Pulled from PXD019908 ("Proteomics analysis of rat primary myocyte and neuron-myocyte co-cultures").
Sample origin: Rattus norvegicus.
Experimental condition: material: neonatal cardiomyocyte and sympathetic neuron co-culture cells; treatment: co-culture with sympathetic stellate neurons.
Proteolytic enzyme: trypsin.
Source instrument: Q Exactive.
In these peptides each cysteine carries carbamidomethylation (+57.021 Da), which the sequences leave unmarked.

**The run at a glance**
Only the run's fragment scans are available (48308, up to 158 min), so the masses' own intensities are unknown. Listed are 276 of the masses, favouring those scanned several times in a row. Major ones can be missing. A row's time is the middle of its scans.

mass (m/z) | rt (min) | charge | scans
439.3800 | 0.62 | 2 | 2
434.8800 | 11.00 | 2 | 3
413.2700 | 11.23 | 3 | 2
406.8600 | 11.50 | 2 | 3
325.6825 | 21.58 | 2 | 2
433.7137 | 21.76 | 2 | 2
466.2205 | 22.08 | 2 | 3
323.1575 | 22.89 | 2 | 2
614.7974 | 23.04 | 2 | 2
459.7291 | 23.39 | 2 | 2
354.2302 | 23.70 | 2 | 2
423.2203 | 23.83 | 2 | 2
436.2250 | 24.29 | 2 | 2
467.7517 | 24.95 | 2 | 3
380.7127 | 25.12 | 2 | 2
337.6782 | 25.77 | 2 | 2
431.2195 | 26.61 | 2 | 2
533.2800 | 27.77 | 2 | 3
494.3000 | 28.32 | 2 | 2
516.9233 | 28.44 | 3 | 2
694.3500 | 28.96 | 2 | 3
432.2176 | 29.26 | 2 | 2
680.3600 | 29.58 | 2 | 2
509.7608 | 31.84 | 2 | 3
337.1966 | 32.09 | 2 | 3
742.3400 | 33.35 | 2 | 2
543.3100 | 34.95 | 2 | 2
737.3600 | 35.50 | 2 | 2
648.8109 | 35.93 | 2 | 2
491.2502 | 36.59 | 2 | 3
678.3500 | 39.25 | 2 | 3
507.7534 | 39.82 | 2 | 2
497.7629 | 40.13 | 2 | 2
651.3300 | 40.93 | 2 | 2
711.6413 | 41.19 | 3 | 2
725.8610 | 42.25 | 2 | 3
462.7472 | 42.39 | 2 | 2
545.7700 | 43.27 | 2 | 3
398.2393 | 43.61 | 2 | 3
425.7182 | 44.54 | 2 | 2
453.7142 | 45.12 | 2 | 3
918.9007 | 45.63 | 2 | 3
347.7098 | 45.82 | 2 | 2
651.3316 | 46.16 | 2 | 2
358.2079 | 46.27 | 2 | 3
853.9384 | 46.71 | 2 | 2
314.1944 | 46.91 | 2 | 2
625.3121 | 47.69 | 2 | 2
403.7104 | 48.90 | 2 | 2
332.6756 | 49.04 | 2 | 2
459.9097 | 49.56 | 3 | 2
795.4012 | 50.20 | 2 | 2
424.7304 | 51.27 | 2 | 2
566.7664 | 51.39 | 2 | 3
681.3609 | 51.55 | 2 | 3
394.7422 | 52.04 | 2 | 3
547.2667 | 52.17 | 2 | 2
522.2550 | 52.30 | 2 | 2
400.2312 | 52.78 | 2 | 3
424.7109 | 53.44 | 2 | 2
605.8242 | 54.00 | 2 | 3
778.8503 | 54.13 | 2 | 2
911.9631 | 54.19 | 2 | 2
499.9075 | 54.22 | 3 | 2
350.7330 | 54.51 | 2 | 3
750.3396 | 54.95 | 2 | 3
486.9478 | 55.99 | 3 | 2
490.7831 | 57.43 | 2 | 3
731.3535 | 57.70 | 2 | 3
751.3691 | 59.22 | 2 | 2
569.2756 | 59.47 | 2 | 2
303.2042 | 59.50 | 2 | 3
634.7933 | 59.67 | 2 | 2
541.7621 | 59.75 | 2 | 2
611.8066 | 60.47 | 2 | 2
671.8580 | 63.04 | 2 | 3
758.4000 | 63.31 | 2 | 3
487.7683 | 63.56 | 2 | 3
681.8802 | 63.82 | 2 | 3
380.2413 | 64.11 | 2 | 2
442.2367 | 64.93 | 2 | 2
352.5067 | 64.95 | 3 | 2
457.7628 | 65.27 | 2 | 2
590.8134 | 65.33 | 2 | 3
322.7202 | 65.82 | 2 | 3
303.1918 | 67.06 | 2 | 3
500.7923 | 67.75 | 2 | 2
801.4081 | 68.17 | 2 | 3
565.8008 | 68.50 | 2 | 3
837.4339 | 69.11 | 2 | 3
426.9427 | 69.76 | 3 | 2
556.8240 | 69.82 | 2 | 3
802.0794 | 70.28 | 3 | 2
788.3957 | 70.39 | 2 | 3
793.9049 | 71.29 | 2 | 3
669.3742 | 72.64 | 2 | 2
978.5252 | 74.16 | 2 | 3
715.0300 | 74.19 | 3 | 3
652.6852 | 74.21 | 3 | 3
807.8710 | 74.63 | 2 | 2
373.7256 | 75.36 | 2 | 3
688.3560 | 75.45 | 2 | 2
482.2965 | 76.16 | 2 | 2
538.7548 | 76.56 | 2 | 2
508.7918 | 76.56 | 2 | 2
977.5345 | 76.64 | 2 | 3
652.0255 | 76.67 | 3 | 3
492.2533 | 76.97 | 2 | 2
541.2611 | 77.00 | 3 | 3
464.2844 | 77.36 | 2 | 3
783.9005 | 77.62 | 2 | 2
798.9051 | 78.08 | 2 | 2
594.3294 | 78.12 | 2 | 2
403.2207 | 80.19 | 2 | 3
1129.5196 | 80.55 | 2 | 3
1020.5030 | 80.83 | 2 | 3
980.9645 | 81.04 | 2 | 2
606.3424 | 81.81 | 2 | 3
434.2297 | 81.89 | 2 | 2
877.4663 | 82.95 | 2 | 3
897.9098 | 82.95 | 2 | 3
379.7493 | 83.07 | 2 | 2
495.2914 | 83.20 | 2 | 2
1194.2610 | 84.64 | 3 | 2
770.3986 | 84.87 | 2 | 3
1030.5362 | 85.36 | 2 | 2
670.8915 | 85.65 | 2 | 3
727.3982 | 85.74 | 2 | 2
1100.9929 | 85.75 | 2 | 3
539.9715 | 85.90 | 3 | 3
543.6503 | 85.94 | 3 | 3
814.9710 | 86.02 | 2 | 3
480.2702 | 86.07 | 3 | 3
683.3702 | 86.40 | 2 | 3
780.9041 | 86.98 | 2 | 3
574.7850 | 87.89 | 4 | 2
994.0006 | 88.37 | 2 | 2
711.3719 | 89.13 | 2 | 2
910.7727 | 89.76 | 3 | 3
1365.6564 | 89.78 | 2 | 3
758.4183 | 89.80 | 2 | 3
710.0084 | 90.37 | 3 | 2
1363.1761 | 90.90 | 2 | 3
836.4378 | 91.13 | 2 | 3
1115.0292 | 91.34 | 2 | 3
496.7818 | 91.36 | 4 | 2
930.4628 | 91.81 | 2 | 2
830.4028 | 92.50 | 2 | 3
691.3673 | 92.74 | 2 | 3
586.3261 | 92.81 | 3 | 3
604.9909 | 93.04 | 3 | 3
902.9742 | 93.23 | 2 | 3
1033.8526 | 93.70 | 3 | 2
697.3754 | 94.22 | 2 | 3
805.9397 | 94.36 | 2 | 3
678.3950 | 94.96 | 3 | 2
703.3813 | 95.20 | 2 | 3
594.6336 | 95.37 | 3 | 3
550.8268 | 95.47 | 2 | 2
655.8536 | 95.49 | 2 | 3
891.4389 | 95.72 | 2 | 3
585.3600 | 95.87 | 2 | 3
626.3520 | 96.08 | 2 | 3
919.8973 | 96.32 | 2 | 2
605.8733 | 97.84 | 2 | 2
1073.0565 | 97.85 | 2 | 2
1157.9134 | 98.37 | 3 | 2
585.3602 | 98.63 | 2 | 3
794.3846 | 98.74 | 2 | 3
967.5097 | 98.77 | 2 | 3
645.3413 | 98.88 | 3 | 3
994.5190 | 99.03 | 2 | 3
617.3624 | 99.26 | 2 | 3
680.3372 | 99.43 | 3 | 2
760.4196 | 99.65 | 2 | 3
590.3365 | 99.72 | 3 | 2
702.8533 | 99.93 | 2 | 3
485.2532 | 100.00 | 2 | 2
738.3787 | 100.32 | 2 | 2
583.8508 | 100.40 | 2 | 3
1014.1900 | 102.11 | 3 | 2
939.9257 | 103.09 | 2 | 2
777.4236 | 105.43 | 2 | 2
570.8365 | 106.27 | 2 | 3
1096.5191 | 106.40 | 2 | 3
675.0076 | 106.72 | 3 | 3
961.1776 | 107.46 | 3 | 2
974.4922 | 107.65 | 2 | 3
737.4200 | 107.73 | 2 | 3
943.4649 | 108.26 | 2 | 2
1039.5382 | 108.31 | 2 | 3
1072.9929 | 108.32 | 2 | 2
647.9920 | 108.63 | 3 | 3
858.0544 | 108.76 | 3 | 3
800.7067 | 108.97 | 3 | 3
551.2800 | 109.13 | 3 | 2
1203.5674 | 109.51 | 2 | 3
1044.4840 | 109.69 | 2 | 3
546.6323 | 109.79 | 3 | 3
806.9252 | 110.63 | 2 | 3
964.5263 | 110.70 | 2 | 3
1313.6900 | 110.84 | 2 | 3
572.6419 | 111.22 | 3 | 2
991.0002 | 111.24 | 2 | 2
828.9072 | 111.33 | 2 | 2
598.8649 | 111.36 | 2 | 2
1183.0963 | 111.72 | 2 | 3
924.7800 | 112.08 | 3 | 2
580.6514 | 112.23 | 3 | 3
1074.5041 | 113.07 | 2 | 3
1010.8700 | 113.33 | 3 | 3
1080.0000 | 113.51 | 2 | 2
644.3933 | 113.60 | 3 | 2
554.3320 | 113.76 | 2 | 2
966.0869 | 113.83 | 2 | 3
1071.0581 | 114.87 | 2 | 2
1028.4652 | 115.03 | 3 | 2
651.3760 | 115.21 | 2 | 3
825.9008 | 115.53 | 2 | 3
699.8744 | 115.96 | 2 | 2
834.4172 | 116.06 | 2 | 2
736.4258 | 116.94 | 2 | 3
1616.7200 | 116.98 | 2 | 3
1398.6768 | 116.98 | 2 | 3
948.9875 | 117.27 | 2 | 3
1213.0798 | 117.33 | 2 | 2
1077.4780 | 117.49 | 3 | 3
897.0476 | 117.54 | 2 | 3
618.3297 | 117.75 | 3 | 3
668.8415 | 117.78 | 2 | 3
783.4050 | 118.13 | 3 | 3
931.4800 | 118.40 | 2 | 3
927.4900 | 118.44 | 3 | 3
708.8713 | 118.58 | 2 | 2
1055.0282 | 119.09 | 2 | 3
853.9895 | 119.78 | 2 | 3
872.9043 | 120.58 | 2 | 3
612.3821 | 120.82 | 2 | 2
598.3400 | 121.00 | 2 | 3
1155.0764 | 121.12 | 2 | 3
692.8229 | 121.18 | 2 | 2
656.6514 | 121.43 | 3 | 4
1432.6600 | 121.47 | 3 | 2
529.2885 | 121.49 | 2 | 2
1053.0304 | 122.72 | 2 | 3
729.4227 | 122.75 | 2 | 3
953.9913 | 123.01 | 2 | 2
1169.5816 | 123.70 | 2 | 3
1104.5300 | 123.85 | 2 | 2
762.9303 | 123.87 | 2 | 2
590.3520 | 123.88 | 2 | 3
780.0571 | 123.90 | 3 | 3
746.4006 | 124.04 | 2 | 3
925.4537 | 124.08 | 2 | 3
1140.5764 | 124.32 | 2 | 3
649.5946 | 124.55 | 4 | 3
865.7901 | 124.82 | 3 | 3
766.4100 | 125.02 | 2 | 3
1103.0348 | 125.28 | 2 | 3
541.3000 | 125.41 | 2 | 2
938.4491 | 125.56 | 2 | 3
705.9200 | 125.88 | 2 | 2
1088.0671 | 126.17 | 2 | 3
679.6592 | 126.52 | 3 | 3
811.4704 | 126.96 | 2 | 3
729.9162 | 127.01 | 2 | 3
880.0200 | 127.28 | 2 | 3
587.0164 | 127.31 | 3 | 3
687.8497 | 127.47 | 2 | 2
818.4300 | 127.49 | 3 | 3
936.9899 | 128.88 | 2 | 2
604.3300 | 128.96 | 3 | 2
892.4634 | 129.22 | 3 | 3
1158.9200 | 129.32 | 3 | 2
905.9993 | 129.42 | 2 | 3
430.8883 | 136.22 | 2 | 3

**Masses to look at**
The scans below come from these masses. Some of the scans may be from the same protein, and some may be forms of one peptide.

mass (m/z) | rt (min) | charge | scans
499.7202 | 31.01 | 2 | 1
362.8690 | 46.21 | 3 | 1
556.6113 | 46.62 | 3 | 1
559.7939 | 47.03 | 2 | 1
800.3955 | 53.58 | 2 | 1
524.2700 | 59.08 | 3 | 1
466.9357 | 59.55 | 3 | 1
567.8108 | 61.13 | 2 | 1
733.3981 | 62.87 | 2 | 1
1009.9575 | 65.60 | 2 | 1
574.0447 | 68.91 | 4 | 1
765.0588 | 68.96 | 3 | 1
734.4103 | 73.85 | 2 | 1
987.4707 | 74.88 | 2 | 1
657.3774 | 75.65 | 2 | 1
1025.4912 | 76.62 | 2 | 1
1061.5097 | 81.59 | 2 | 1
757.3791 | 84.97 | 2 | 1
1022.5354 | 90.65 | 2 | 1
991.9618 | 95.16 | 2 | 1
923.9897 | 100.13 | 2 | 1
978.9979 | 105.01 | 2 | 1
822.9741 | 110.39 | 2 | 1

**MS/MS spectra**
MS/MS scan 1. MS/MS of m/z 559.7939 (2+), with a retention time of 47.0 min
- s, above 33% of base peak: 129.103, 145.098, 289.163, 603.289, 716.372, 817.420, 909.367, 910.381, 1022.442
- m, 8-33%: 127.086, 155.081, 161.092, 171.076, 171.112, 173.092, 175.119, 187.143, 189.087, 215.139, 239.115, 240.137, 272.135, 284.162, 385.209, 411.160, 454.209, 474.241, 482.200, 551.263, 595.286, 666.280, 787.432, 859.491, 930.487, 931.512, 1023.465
Peptide matches:
1. TSLTIENANR - confident
Protein: Titin (Ttn, A0A8I5ZUN3)
Fragment annotation: 817.420 [y7] | 289.163 [y2] | 603.289 [y5] | 716.372 [y6] | 284.162 [b3-H2O] | 175.119 [y1] | 189.087 [b2] | 474.241 [y4] | 161.092 [a2] | 930.487 [y8] | 385.209 [b4-H2O] | 187.143 [LT-CO internal] | 215.139 [LT internal] | 272.135 [y2-NH3] | 171.076 [b2-H2O]

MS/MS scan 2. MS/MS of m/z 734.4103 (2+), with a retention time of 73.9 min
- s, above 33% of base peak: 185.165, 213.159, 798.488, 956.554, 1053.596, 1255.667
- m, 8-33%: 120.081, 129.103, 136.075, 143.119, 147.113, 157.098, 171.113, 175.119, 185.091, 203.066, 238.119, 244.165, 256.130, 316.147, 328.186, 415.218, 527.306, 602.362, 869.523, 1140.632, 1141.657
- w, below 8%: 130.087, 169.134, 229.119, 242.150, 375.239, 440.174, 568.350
Peptide matches:
1. VLDSPSAPVNLTVR - confident
Protein: Titin (Ttn, A0A8I5ZUN3)
Fragment annotation: 798.488 [y7] | 1053.596 [y10] | 185.165 [a2] | 1255.667 [y12] | 213.159 [b2] | 956.554 [y9] | 1140.632 [y11] | 328.186 [b3] | 175.119 [y1] | 869.523 [y8] | 185.091 [SP internal] | 527.306 [y10++] | 238.119 [PSA-H2O internal] | 203.066 [DS internal] | 415.218 [b4] | 256.130 [PSA internal] | 157.098 [SP-CO internal] | 602.362 [y5] | 316.147 [LDS internal] | 229.119 [LD internal] | 375.239 [y3]

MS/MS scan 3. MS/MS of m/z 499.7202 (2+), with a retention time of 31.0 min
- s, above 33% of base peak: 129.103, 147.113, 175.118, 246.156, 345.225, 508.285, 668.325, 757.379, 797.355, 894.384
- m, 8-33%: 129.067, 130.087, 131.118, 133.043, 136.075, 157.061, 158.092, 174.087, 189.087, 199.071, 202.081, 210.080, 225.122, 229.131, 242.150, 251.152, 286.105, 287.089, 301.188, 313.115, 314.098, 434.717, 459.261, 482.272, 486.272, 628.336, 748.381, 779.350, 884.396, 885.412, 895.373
Peptide matches:
1. NSECYVAR - confident
Protein: Titin (Ttn, A0A8I5ZUN3)
Fragment annotation: 668.325 [y5] | 508.285 [y4] | 175.118 [y1] | 797.355 [y6] | 345.225 [y3] | 246.156 [y2] | 174.087 [a2] | 202.081 [b2] | 884.396 [y7] | 136.075 [imm(Y)] | 133.043 [imm(C(cam))] | 779.350 [y6-H2O] | 313.115 [b3-H2O] | 158.092 [y1-NH3] | 314.098 [b3-NH3] | 229.131 [y2-NH3]

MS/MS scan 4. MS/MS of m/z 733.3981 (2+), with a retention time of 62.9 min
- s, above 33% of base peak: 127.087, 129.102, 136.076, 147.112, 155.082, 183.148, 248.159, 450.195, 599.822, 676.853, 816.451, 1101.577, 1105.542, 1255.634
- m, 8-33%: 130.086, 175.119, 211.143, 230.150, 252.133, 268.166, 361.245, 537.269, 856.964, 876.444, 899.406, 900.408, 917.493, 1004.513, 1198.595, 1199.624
Peptide matches:
1. LPGPPSTPEASAITK - confident
Protein: Titin (Ttn, A0A8I5ZUN3)
Fragment annotation: 599.822 [y12++] | 1101.577 [y11] | 248.159 [y2] | 816.451 [y8] | 155.082 [PG internal] | 1255.634 [y13] | 129.102 [y1-H2O] | 147.112 [y1] | 676.853 [y14++] | 183.148 [a2] | 1105.542 [b12] | 127.087 [PG-CO internal] | 211.143 [b2] | 130.086 [y1-NH3] | 1004.513 [y10] | 252.133 [PGP internal] | 361.245 [y3] | 230.150 [y2-H2O] | 268.166 [b3] | 876.444 [b9] | 917.493 [y9]

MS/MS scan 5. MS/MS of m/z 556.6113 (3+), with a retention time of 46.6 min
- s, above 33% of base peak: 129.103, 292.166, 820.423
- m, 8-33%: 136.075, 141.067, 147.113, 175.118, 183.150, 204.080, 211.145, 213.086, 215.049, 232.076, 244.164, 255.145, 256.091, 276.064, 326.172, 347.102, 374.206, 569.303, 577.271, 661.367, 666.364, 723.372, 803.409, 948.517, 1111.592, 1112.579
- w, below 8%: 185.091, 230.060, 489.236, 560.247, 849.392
Peptide matches:
1. ACDPIYKPGPPNNPK - confident
Protein: Titin (Ttn, A0A8I5ZUN3)
Fragment annotation: 820.423 [y8] | 129.103 [y1-H2O] | 292.166 [YK internal] | 183.150 [PI-CO internal] | 211.145 [PI internal] | 666.364 [y6] | 232.076 [b2] | 326.172 [DPI internal] | 204.080 [a2] | 276.064 [CD internal] | 244.164 [y2] | 1111.592 [y10] | 723.372 [y7] | 347.102 [b3] | 136.075 [imm(Y)] | 948.517 [y9] | 374.206 [PIY internal] | 661.367 [y12++] | 213.086 [DP internal] | 147.113 [y1] | 577.271 [PGPPNN internal] | 569.303 [y5] | 803.409 [y8-NH3] | 489.236 [DPIY internal] | 185.091 [DP-CO internal]

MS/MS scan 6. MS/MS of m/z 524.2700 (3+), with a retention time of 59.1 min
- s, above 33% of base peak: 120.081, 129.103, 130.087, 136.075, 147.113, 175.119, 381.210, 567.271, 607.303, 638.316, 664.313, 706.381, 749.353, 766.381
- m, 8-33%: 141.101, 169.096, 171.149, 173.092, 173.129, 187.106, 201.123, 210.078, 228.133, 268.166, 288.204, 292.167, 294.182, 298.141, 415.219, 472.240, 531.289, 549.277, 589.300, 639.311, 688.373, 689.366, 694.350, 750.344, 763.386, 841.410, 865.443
Peptide matches:
1. YKDTVVVQAGESFK - fairly confident
Protein: Titin (Ttn, A0A8I5ZUN3)
Fragment annotation: 120.081 [imm(F)] | 638.316 [y6] | 129.103 [y1-H2O] | 749.353 [y7-NH3] | 147.113 [y1] | 567.271 [y5] | 136.075 [imm(Y)] | 706.381 [b6] | 607.303 [b5] | 381.210 [y3] | 766.381 [y7] | 130.087 [y1-NH3] | 294.182 [y2] | 201.123 [TV internal] | 865.443 [y8] | 639.311 [b12++] | 173.129 [TV-CO internal] | 531.289 [b10++] | 589.300 [b5-H2O] | 549.277 [y5-H2O] | 228.133 [VQ internal] | 292.167 [b2] | 688.373 [b6-H2O] | 415.219 [DTVV internal]

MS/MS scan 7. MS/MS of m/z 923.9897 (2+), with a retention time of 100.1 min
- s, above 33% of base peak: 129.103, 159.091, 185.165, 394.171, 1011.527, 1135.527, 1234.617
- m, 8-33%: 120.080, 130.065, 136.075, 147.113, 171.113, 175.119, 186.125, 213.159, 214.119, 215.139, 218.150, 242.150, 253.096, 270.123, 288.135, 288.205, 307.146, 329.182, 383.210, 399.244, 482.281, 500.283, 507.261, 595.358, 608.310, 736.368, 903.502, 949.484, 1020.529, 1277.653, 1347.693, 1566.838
Peptide matches:
1. LVWTLVDANVQTLSCK - confident
Protein: Titin (Ttn, A0A8I5ZUN3)
Fragment annotation: 159.091 [imm(W)] | 1135.527 [y10] | 1234.617 [y11] | 394.171 [y3] | 129.103 [y1-H2O] | 185.165 [a2] | 608.310 [y5] | 482.281 [b4-H2O] | 147.113 [y1] | 500.283 [b4] | 213.159 [b2] | 1020.529 [y9] | 270.123 [WT-H2O internal] | 214.119 [NV internal] | 186.125 [NV-CO internal] | 1347.693 [y12] | 307.146 [y2] | 736.368 [y6] | 288.135 [WT internal] | 507.261 [y4] | 215.139 [TL internal] | 949.484 [y8] | 595.358 [b5-H2O] | 399.244 [b3] | 329.182 [VQT internal]

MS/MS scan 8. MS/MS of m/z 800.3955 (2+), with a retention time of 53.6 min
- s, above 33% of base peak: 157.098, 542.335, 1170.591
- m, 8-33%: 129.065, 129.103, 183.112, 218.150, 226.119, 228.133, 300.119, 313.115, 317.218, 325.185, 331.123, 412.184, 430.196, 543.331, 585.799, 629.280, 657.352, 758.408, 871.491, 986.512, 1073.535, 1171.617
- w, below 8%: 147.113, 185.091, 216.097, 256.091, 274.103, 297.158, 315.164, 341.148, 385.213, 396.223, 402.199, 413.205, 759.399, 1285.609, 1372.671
Peptide matches:
1. VGASDPSDITDPQVAK - confident
Protein: Titin (Ttn, A0A8I5ZUN3)
Fragment annotation: 542.335 [y5] | 1170.591 [y11] | 157.098 [b2] | 430.196 [b5] | 228.133 [b3] | 758.408 [y7] | 331.123 [GASD internal] | 629.280 [PSDITD internal] | 412.184 [b5-H2O] | 226.119 [PQ internal] | 1073.535 [y10] | 300.119 [SDP internal] | 218.150 [y2] | 585.799 [y11++] | 871.491 [y8] | 986.512 [y9] | 325.185 [PQV internal] | 317.218 [y3] | 657.352 [y6] | 129.103 [a2] | 129.065 [GA internal] | 147.113 [y1] | 297.158 [b4-H2O] | 274.103 [ASD internal] | 216.097 [GAS internal] | 1285.609 [y12] | 256.091 [ASD-H2O internal] | 185.091 [PS internal] | 413.205 [PSDI internal] | 402.199 [a5] | 315.164 [b4] | 396.223 [PQVA internal] | 1372.671 [y13]

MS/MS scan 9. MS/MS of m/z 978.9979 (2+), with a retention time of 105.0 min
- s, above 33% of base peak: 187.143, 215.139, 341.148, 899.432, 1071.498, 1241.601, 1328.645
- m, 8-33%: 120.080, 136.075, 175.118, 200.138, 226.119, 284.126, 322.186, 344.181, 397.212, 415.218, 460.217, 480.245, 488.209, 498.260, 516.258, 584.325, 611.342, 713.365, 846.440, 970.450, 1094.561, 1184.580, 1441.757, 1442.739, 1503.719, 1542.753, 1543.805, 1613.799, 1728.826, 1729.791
Peptide matches:
1. TLEATISGLTAGEEYVFR - confident
Protein: Titin (Ttn, A0A8I5ZUN3)
Fragment annotation: 1328.645 [y12] | 1241.601 [y11] | 187.143 [a2] | 215.139 [b2] | 1071.498 [y9] | 899.432 [y7] | 175.118 [y1] | 970.450 [y8] | 498.260 [b5-H2O] | 344.181 [b3] | 1441.757 [y13] | 136.075 [imm(Y)] | 1542.753 [y14] | 584.325 [y4] | 415.218 [b4] | 120.080 [imm(F)] | 397.212 [b4-H2O] | 713.365 [y5] | 611.342 [b6-H2O] | 1184.580 [y10] | 1613.799 [y15] | 322.186 [y2] | 516.258 [b5]

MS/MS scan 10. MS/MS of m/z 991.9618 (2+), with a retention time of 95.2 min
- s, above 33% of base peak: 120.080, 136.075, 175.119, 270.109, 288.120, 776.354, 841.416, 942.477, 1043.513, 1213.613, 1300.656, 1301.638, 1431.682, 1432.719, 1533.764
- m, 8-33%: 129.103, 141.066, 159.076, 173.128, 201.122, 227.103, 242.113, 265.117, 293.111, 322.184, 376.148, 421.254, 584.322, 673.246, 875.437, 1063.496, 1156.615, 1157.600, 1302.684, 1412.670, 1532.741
Peptide matches:
1. GTEYTMSGLTTGAEYVFR - confident
Protein: Titin (Ttn, A0A8I5ZUN3)
Fragment annotation: 1300.656 [y12] | 1043.513 [y9] | 1213.613 [y11] | 136.075 [imm(Y)] | 175.119 [y1] | 270.109 [b3-H2O] | 942.477 [y8] | 841.416 [y7] | 1431.682 [y13] | 120.080 [imm(F)] | 288.120 [b3] | 1532.741 [y14] | 141.066 [b2-H2O] | 584.322 [y4] | 265.117 [YT internal] | 1156.615 [y10] | 322.184 [y2] | 293.111 [EY internal] | 159.076 [b2] | 421.254 [y3]

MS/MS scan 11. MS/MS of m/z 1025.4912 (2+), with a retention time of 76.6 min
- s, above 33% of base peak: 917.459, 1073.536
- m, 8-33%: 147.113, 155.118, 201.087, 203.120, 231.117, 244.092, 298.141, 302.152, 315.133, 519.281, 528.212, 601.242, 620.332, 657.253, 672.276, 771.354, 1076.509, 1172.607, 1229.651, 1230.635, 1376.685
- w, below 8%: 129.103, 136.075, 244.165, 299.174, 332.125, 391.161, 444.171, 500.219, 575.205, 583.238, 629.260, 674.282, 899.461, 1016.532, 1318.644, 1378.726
Peptide matches:
1. VMAENEFGVGVPAETSDAVK - confident
Protein: Titin (Ttn, A0A8I5ZUN3)
Fragment annotation: 917.459 [y9] | 1073.536 [y11] | 1229.651 [y13] | 1376.685 [y14] | 231.117 [b2] | 203.120 [a2] | 620.332 [y6] | 298.141 [PAE internal] | 244.092 [EN internal] | 302.152 [b3] | 315.133 [AEN internal] | 519.281 [y5] | 1172.607 [y12] | 657.253 [b6-NH3] | 147.113 [y1] | 201.087 [AE internal] | 528.212 [b5-NH3] | 674.282 [b6] | 1016.532 [y10] | 391.161 [NEF internal] | 129.103 [y1-H2O] | 899.461 [y9-H2O] | 332.125 [MAE internal] | 444.171 [AENE internal]

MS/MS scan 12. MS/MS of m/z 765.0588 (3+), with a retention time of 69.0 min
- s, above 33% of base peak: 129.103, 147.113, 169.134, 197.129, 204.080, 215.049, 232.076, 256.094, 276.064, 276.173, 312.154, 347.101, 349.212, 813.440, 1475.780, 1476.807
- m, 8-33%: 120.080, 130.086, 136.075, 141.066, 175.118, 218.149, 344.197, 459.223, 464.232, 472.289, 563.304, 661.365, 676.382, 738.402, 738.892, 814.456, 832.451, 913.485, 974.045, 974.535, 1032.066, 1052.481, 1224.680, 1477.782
Peptide matches:
1. ACDPVFKPGPPTNVHIVDTTK - confident
Protein: Titin (Ttn, A0A8I5ZUN3)
Fragment annotation: 129.103 [y1-H2O] | 276.173 [FK internal] | 347.101 [b3] | 1475.780 [y14] | 232.076 [b2] | 147.113 [y1] | 197.129 [PV internal] | 204.080 [a2] | 276.064 [CD internal] | 169.134 [PV-CO internal] | 312.154 [DPV internal] | 349.212 [y3] | 813.440 [y7] | 344.197 [PVF internal] | 563.304 [y5] | 130.086 [y1-NH3] | 120.080 [imm(F)] | 661.365 [y12++] | 738.402 [y14++] | 974.045 [y18++] | 459.223 [DPVF internal] | 464.232 [y4] | 1052.481 [b10-NH3] | 1224.680 [y11] | 676.382 [y6]

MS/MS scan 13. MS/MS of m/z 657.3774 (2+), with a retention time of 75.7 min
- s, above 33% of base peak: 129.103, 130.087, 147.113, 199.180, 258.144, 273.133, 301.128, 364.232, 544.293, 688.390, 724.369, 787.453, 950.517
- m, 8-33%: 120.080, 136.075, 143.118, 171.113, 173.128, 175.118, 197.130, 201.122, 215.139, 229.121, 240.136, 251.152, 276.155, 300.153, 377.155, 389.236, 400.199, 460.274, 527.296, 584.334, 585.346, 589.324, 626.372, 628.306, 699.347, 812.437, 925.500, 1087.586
Peptide matches:
1. ILHYVVEALEK - confident
Protein: Titin (Ttn, A0A8I5ZUN3)
Fragment annotation: 544.293 [y9++] | 364.232 [b3] | 950.517 [y8] | 787.453 [y7] | 147.113 [y1] | 129.103 [y1-H2O] | 301.128 [HY internal] | 258.144 [y2-H2O] | 199.180 [a2] | 130.087 [y1-NH3] | 273.133 [HY-CO internal] | 688.390 [y6] | 251.152 [LH internal] | 276.155 [y2] | 136.075 [imm(Y)] | 460.274 [y4] | 1087.586 [y9] | 925.500 [b8] | 527.296 [b4] | 389.236 [y3] | 589.324 [y5] | 626.372 [b5] | 400.199 [HYV internal] | 584.334 [b10++] | 300.153 [VEA internal]

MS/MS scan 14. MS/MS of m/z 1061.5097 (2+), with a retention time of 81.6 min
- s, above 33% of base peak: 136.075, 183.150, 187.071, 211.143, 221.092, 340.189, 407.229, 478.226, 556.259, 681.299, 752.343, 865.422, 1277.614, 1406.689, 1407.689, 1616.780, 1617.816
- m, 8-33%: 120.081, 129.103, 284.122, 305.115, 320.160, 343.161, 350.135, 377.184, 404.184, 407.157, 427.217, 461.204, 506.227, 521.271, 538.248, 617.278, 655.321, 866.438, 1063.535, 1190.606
Peptide matches:
1. YGVGEPLESEPVIACNPYK - confident
Protein: Titin (Ttn, A0A8I5ZUN3)
Fragment annotation: 1616.780 [y14] | 752.343 [y6] | 221.092 [b2] | 183.150 [PL-CO internal] | 340.189 [EPL internal] | 1277.614 [y11] | 407.229 [y3] | 478.226 [a5] | 136.075 [imm(Y)] | 556.259 [PLESE internal] | 211.143 [PL internal] | 681.299 [y5] | 865.422 [y7] | 187.071 [GE internal] | 1407.689 [y12 isotope] | 1406.689 [y12] | 506.227 [b5] | 521.271 [y4] | 343.161 [GVGE internal] | 320.160 [b3] | 129.103 [y1-H2O] | 1190.606 [y10] | 427.217 [PLES internal] | 377.184 [b4] | 655.321 [PVIACN internal] | 284.122 [GEP internal]

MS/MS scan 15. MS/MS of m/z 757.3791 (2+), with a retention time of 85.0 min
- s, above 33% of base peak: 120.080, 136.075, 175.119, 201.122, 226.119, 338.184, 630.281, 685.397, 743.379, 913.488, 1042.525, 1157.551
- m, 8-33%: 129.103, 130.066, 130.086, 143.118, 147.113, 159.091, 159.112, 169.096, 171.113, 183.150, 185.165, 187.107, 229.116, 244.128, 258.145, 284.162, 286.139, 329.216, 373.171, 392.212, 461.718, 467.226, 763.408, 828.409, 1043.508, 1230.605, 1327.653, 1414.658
Peptide matches:
1. VSGLDEGLLYEYR - confident
Protein: Titin (Ttn, A0A8I5ZUN3)
Fragment annotation: 1157.551 [y9] | 913.488 [y7] | 175.119 [y1] | 1042.525 [y8] | 743.379 [y5] | 226.119 [b3-H2O] | 630.281 [y4] | 136.075 [imm(Y)] | 338.184 [y2] | 201.122 [LD-CO internal] | 244.128 [b3] | 187.107 [b2] | 1327.653 [y11] | 159.112 [a2] | 467.226 [y3] | 1414.658 [y12] | 171.113 [GL internal] | 229.116 [LD internal] | 143.118 [GL-CO internal] | 286.139 [GLD internal] | 373.171 [SGLD internal] | 169.096 [b2-H2O] | 258.145 [SGL internal]

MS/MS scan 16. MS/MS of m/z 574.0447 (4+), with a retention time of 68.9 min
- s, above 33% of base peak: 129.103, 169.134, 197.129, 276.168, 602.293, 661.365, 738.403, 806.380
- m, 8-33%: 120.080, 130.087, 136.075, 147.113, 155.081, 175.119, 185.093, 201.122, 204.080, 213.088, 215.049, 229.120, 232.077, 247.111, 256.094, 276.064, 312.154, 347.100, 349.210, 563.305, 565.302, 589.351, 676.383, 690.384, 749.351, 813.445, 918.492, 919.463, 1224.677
Same neutral mass as scan 12, in a different charge state and at about the same time. The peaks in common include that scan's y1, y3, y5, y6, y7, y11, y12++ and y14++.
Peptide matches:
1. ACDPVFKPGPPTNVHIVDTTK - confident
Protein: Titin (Ttn, A0A8I5ZUN3)
Fragment annotation: 129.103 [y1-H2O] | 661.365 [y12++] | 738.403 [y14++] | 147.113 [y1] | 312.154 [DPV internal] | 232.077 [b2] | 120.080 [imm(F)] | 204.080 [a2] | 349.210 [y3] | 813.445 [y7] | 130.087 [y1-NH3] | 563.305 [y5] | 676.383 [y6] | 347.100 [b3] | 1224.677 [y11]

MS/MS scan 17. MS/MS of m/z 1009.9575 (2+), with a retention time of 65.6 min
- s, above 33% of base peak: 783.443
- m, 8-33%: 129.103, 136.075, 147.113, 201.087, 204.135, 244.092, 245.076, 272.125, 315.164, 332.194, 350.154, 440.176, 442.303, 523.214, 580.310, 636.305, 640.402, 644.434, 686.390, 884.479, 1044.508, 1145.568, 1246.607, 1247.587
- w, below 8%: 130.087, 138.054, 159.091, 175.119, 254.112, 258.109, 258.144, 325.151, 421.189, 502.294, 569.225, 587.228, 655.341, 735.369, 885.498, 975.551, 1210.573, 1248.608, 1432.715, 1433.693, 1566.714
Peptide matches:
1. EAAADEWTTCTPPSGLQGK - confident
Protein: Titin (Ttn, A0A8I5ZUN3)
Fragment annotation: 783.443 [y8] | 129.103 [y1-H2O] | 1246.607 [y12] | 1145.568 [y11] | 272.125 [b3] | 245.076 [DE internal] | 440.176 [b5-H2O] | 884.479 [y9] | 686.390 [y7] | 332.194 [y3] | 204.135 [y2] | 1044.508 [y10] | 147.113 [y1] | 201.087 [b2] | 315.164 [y3-NH3] | 580.310 [PPSGLQ internal] | 587.228 [b6] | 254.112 [b3-H2O] | 159.091 [imm(W)] | 569.225 [b6-H2O] | 1432.715 [y13] | 325.151 [b4-H2O] | 258.109 [AAD internal] | 502.294 [y5] | 258.144 [SGL internal] | 130.087 [y1-NH3]

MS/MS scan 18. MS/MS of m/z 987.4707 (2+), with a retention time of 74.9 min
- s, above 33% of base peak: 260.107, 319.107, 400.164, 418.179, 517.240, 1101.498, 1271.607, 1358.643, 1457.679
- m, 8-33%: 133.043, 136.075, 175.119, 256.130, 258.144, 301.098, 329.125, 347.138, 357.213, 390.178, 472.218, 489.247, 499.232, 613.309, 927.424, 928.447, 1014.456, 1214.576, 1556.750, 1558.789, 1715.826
Peptide matches:
1. VCSAVVSGLSSGQEYQFR - confident
Protein: Titin (Ttn, A0A8I5ZUN3)
Fragment annotation: 1358.643 [y12] | 418.179 [b4] | 1457.679 [y13] | 1101.498 [y9] | 1271.607 [y11] | 260.107 [b2] | 400.164 [b4-H2O] | 517.240 [b5] | 319.107 [CSA internal] | 1014.456 [y8] | 258.144 [SAV internal] | 357.213 [SAVV internal] | 175.119 [y1] | 489.247 [a5] | 1556.750 [y14] | 390.178 [a4] | 329.125 [b3-H2O] | 927.424 [y7] | 301.098 [CSA-H2O internal] | 613.309 [y4] | 347.138 [b3] | 1214.576 [y10] | 499.232 [b5-H2O] | 133.043 [imm(C(cam))] | 136.075 [imm(Y)]

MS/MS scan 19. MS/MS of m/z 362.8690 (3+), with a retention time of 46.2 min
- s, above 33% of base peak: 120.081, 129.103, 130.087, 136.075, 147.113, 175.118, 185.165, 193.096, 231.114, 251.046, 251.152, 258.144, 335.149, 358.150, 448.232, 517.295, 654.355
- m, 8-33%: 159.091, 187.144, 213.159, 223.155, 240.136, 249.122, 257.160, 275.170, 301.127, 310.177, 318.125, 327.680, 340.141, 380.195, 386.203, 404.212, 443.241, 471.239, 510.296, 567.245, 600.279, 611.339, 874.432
Peptide matches:
1. VIGYHLEQK - confident
Protein: Titin (Ttn, A0A8I5ZUN3)
Fragment annotation: 185.165 [a2] | 129.103 [y1-H2O] | 136.075 [imm(Y)] | 358.150 [GYH internal] | 147.113 [y1] | 130.087 [y1-NH3] | 258.144 [y2-NH3] | 654.355 [y5] | 517.295 [y4] | 386.203 [y3-H2O] | 327.680 [y5++] | 257.160 [y2-H2O] | 275.170 [y2] | 874.432 [y7] | 404.212 [y3] | 213.159 [b2]

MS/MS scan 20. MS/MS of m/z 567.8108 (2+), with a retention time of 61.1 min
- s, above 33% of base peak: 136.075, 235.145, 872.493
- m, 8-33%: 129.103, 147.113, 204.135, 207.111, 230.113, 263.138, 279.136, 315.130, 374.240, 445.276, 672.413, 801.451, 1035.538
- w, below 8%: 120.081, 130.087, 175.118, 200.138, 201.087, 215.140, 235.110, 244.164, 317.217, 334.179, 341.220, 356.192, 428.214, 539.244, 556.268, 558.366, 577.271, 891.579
Peptide matches:
1. VYAENIAGIGK - confident
Protein: Titin (Ttn, A0A8I5ZUN3)
Fragment annotation: 136.075 [imm(Y)] | 235.145 [a2] | 872.493 [y9] | 263.138 [b2] | 445.276 [y5] | 374.240 [y4] | 204.135 [y2] | 801.451 [y8] | 129.103 [y1-H2O] | 672.413 [y7] | 315.130 [AEN internal] | 1035.538 [y10] | 147.113 [y1] | 558.366 [y6] | 235.110 [YA internal] | 201.087 [AE internal] | 317.217 [y3] | 130.087 [y1-NH3] | 428.214 [AENI internal] | 356.192 [NIAG internal] | 577.271 [b5] | 334.179 [b3]

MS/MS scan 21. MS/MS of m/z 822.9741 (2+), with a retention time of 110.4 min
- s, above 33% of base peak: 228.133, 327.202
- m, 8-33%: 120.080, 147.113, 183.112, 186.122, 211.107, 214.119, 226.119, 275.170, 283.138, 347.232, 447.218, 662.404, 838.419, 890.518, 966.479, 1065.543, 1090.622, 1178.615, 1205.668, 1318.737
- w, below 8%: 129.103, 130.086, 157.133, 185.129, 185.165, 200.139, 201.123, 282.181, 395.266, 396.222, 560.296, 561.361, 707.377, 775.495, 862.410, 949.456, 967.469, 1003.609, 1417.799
Peptide matches:
1. INVIDSLDLTTLSIK - confident
Protein: Titin (Ttn, A0A8I5ZUN3)
Fragment annotation: 228.133 [b2] | 327.202 [b3] | 1205.668 [y11] | 1318.737 [y12] | 147.113 [y1] | 1090.622 [y10] | 347.232 [y3] | 214.119 [NV internal] | 890.518 [y8] | 211.107 [b2-NH3] | 186.122 [NV-CO internal] | 183.112 [SL-H2O internal] | 662.404 [y6] | 129.103 [y1-H2O] | 1003.609 [y9] | 561.361 [y5] | 775.495 [y7] | 200.139 [a2] | 201.123 [SL internal] | 1417.799 [y13] | 130.086 [y1-NH3]
Probably mixed in: LAGPQLVQMFIGDGAK, 2+, precursor 822.94. Ions: 185.129 [b2] | 275.170 [y3] | 447.218 [y5] | 1065.543 [y10] | 1178.615 [y11]

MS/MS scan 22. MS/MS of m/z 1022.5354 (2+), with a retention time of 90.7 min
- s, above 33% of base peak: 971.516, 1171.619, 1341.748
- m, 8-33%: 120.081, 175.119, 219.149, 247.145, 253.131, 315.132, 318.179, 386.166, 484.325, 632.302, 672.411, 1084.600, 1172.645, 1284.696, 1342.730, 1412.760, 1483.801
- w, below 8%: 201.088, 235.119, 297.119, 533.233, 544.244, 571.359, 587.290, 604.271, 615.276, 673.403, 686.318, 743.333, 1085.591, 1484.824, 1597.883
Peptide matches:
1. VFAENAAGLSLPSDTSPLVR - confident
Protein: Titin (Ttn, A0A8I5ZUN3)
Fragment annotation: 971.516 [y9] | 1171.619 [y11] | 1341.748 [y13] | 1412.760 [y14] | 672.411 [y6] | 1084.600 [y10] | 175.119 [y1] | 247.145 [b2] | 1284.696 [y12] | 219.149 [a2] | 120.081 [imm(F)] | 484.325 [y4] | 1483.801 [y15] | 318.179 [b3] | 632.302 [b6] | 315.132 [AEN internal] | 386.166 [AENA internal] | 1597.883 [y16] | 615.276 [b6-NH3] | 544.244 [b5-NH3] | 571.359 [y5] | 201.088 [AE internal] | 686.318 [b7-NH3] | 297.119 [AEN-H2O internal] | 743.333 [b8-NH3]

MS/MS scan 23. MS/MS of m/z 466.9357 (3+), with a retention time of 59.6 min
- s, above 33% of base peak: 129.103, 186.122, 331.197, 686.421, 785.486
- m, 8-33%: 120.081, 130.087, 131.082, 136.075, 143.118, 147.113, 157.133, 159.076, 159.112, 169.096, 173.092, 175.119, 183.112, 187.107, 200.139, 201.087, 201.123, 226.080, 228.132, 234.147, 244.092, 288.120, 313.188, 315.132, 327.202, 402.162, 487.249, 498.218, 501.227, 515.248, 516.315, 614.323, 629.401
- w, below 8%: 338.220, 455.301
Peptide matches:
1. VSAENIVGIGKPSK - confident
Protein: Titin (Ttn, A0A8I5ZUN3)
Fragment annotation: 686.421 [y7] | 331.197 [y3] | 785.486 [y8] | 186.122 [GK internal] | 129.103 [y1-H2O] | 159.112 [a2] | 516.315 [y5] | 315.132 [AEN internal] | 147.113 [y1] | 402.162 [SAEN internal] | 187.107 [b2] | 244.092 [EN internal] | 159.076 [SA internal] | 201.087 [AE internal] | 131.082 [SA-CO internal] | 130.087 [y1-NH3] | 169.096 [b2-H2O] | 501.227 [b5] | 173.092 [AE-CO internal] | 614.323 [b6] | 629.401 [y6] | 234.147 [y2] | 313.188 [y3-H2O] | 327.202 [NIV internal] | 288.120 [SAE internal] | 226.080 [EN-H2O internal]

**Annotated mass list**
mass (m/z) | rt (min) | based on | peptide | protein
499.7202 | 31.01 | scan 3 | NSECYVAR | Ttn
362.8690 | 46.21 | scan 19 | VIGYHLEQK | Ttn
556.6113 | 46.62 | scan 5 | ACDPIYKPGPPNNPK | Ttn
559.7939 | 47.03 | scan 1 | TSLTIENANR | Ttn
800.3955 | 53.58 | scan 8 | VGASDPSDITDPQVAK | Ttn
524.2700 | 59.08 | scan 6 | YKDTVVVQAGESFK | Ttn
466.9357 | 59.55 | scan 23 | VSAENIVGIGKPSK | Ttn
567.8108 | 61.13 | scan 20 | VYAENIAGIGK | Ttn
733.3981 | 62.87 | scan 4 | LPGPPSTPEASAITK | Ttn
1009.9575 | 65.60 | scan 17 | EAAADEWTTCTPPSGLQGK | Ttn
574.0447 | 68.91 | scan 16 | ACDPVFKPGPPTNVHIVDTTK | Ttn
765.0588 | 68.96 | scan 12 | ACDPVFKPGPPTNVHIVDTTK | Ttn
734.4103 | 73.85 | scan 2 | VLDSPSAPVNLTVR | Ttn
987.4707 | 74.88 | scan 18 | VCSAVVSGLSSGQEYQFR | Ttn
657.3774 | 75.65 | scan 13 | ILHYVVEALEK | Ttn
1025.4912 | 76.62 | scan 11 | VMAENEFGVGVPAETSDAVK | Ttn
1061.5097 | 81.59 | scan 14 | YGVGEPLESEPVIACNPYK | Ttn
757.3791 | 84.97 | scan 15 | VSGLDEGLLYEYR | Ttn
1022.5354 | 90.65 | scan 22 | VFAENAAGLSLPSDTSPLVR | Ttn
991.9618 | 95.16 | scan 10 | GTEYTMSGLTTGAEYVFR | Ttn
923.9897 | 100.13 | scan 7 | LVWTLVDANVQTLSCK | Ttn
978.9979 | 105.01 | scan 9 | TLEATISGLTAGEEYVFR | Ttn
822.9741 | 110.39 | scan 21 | INVIDSLDLTTLSIK | Ttn

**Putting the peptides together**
- Scans 1, 2, 3, 4, 5, 6, 7, 8, 9, 10, 11, 12, 13, 14, 15, 16, 17, 18, 19, 20, 21, 22 and 23: 22 peptides of Titin (Ttn, A0A8I5ZUN3). These scans cover residues 22740-22753, 22874-22887, 23007-23022, 23156-23170, 23601-23615, 23836-23843, 24238-24258, 24514-24533, 24592-24609, 24861-24869, 25207-25240, 25368-25386, 25520-25533, 25675-25692, 25973-25996, 26382-26401, 26464-26481, 26488-26503, 26565-26574 and 26731-26741 of its 33800 residues.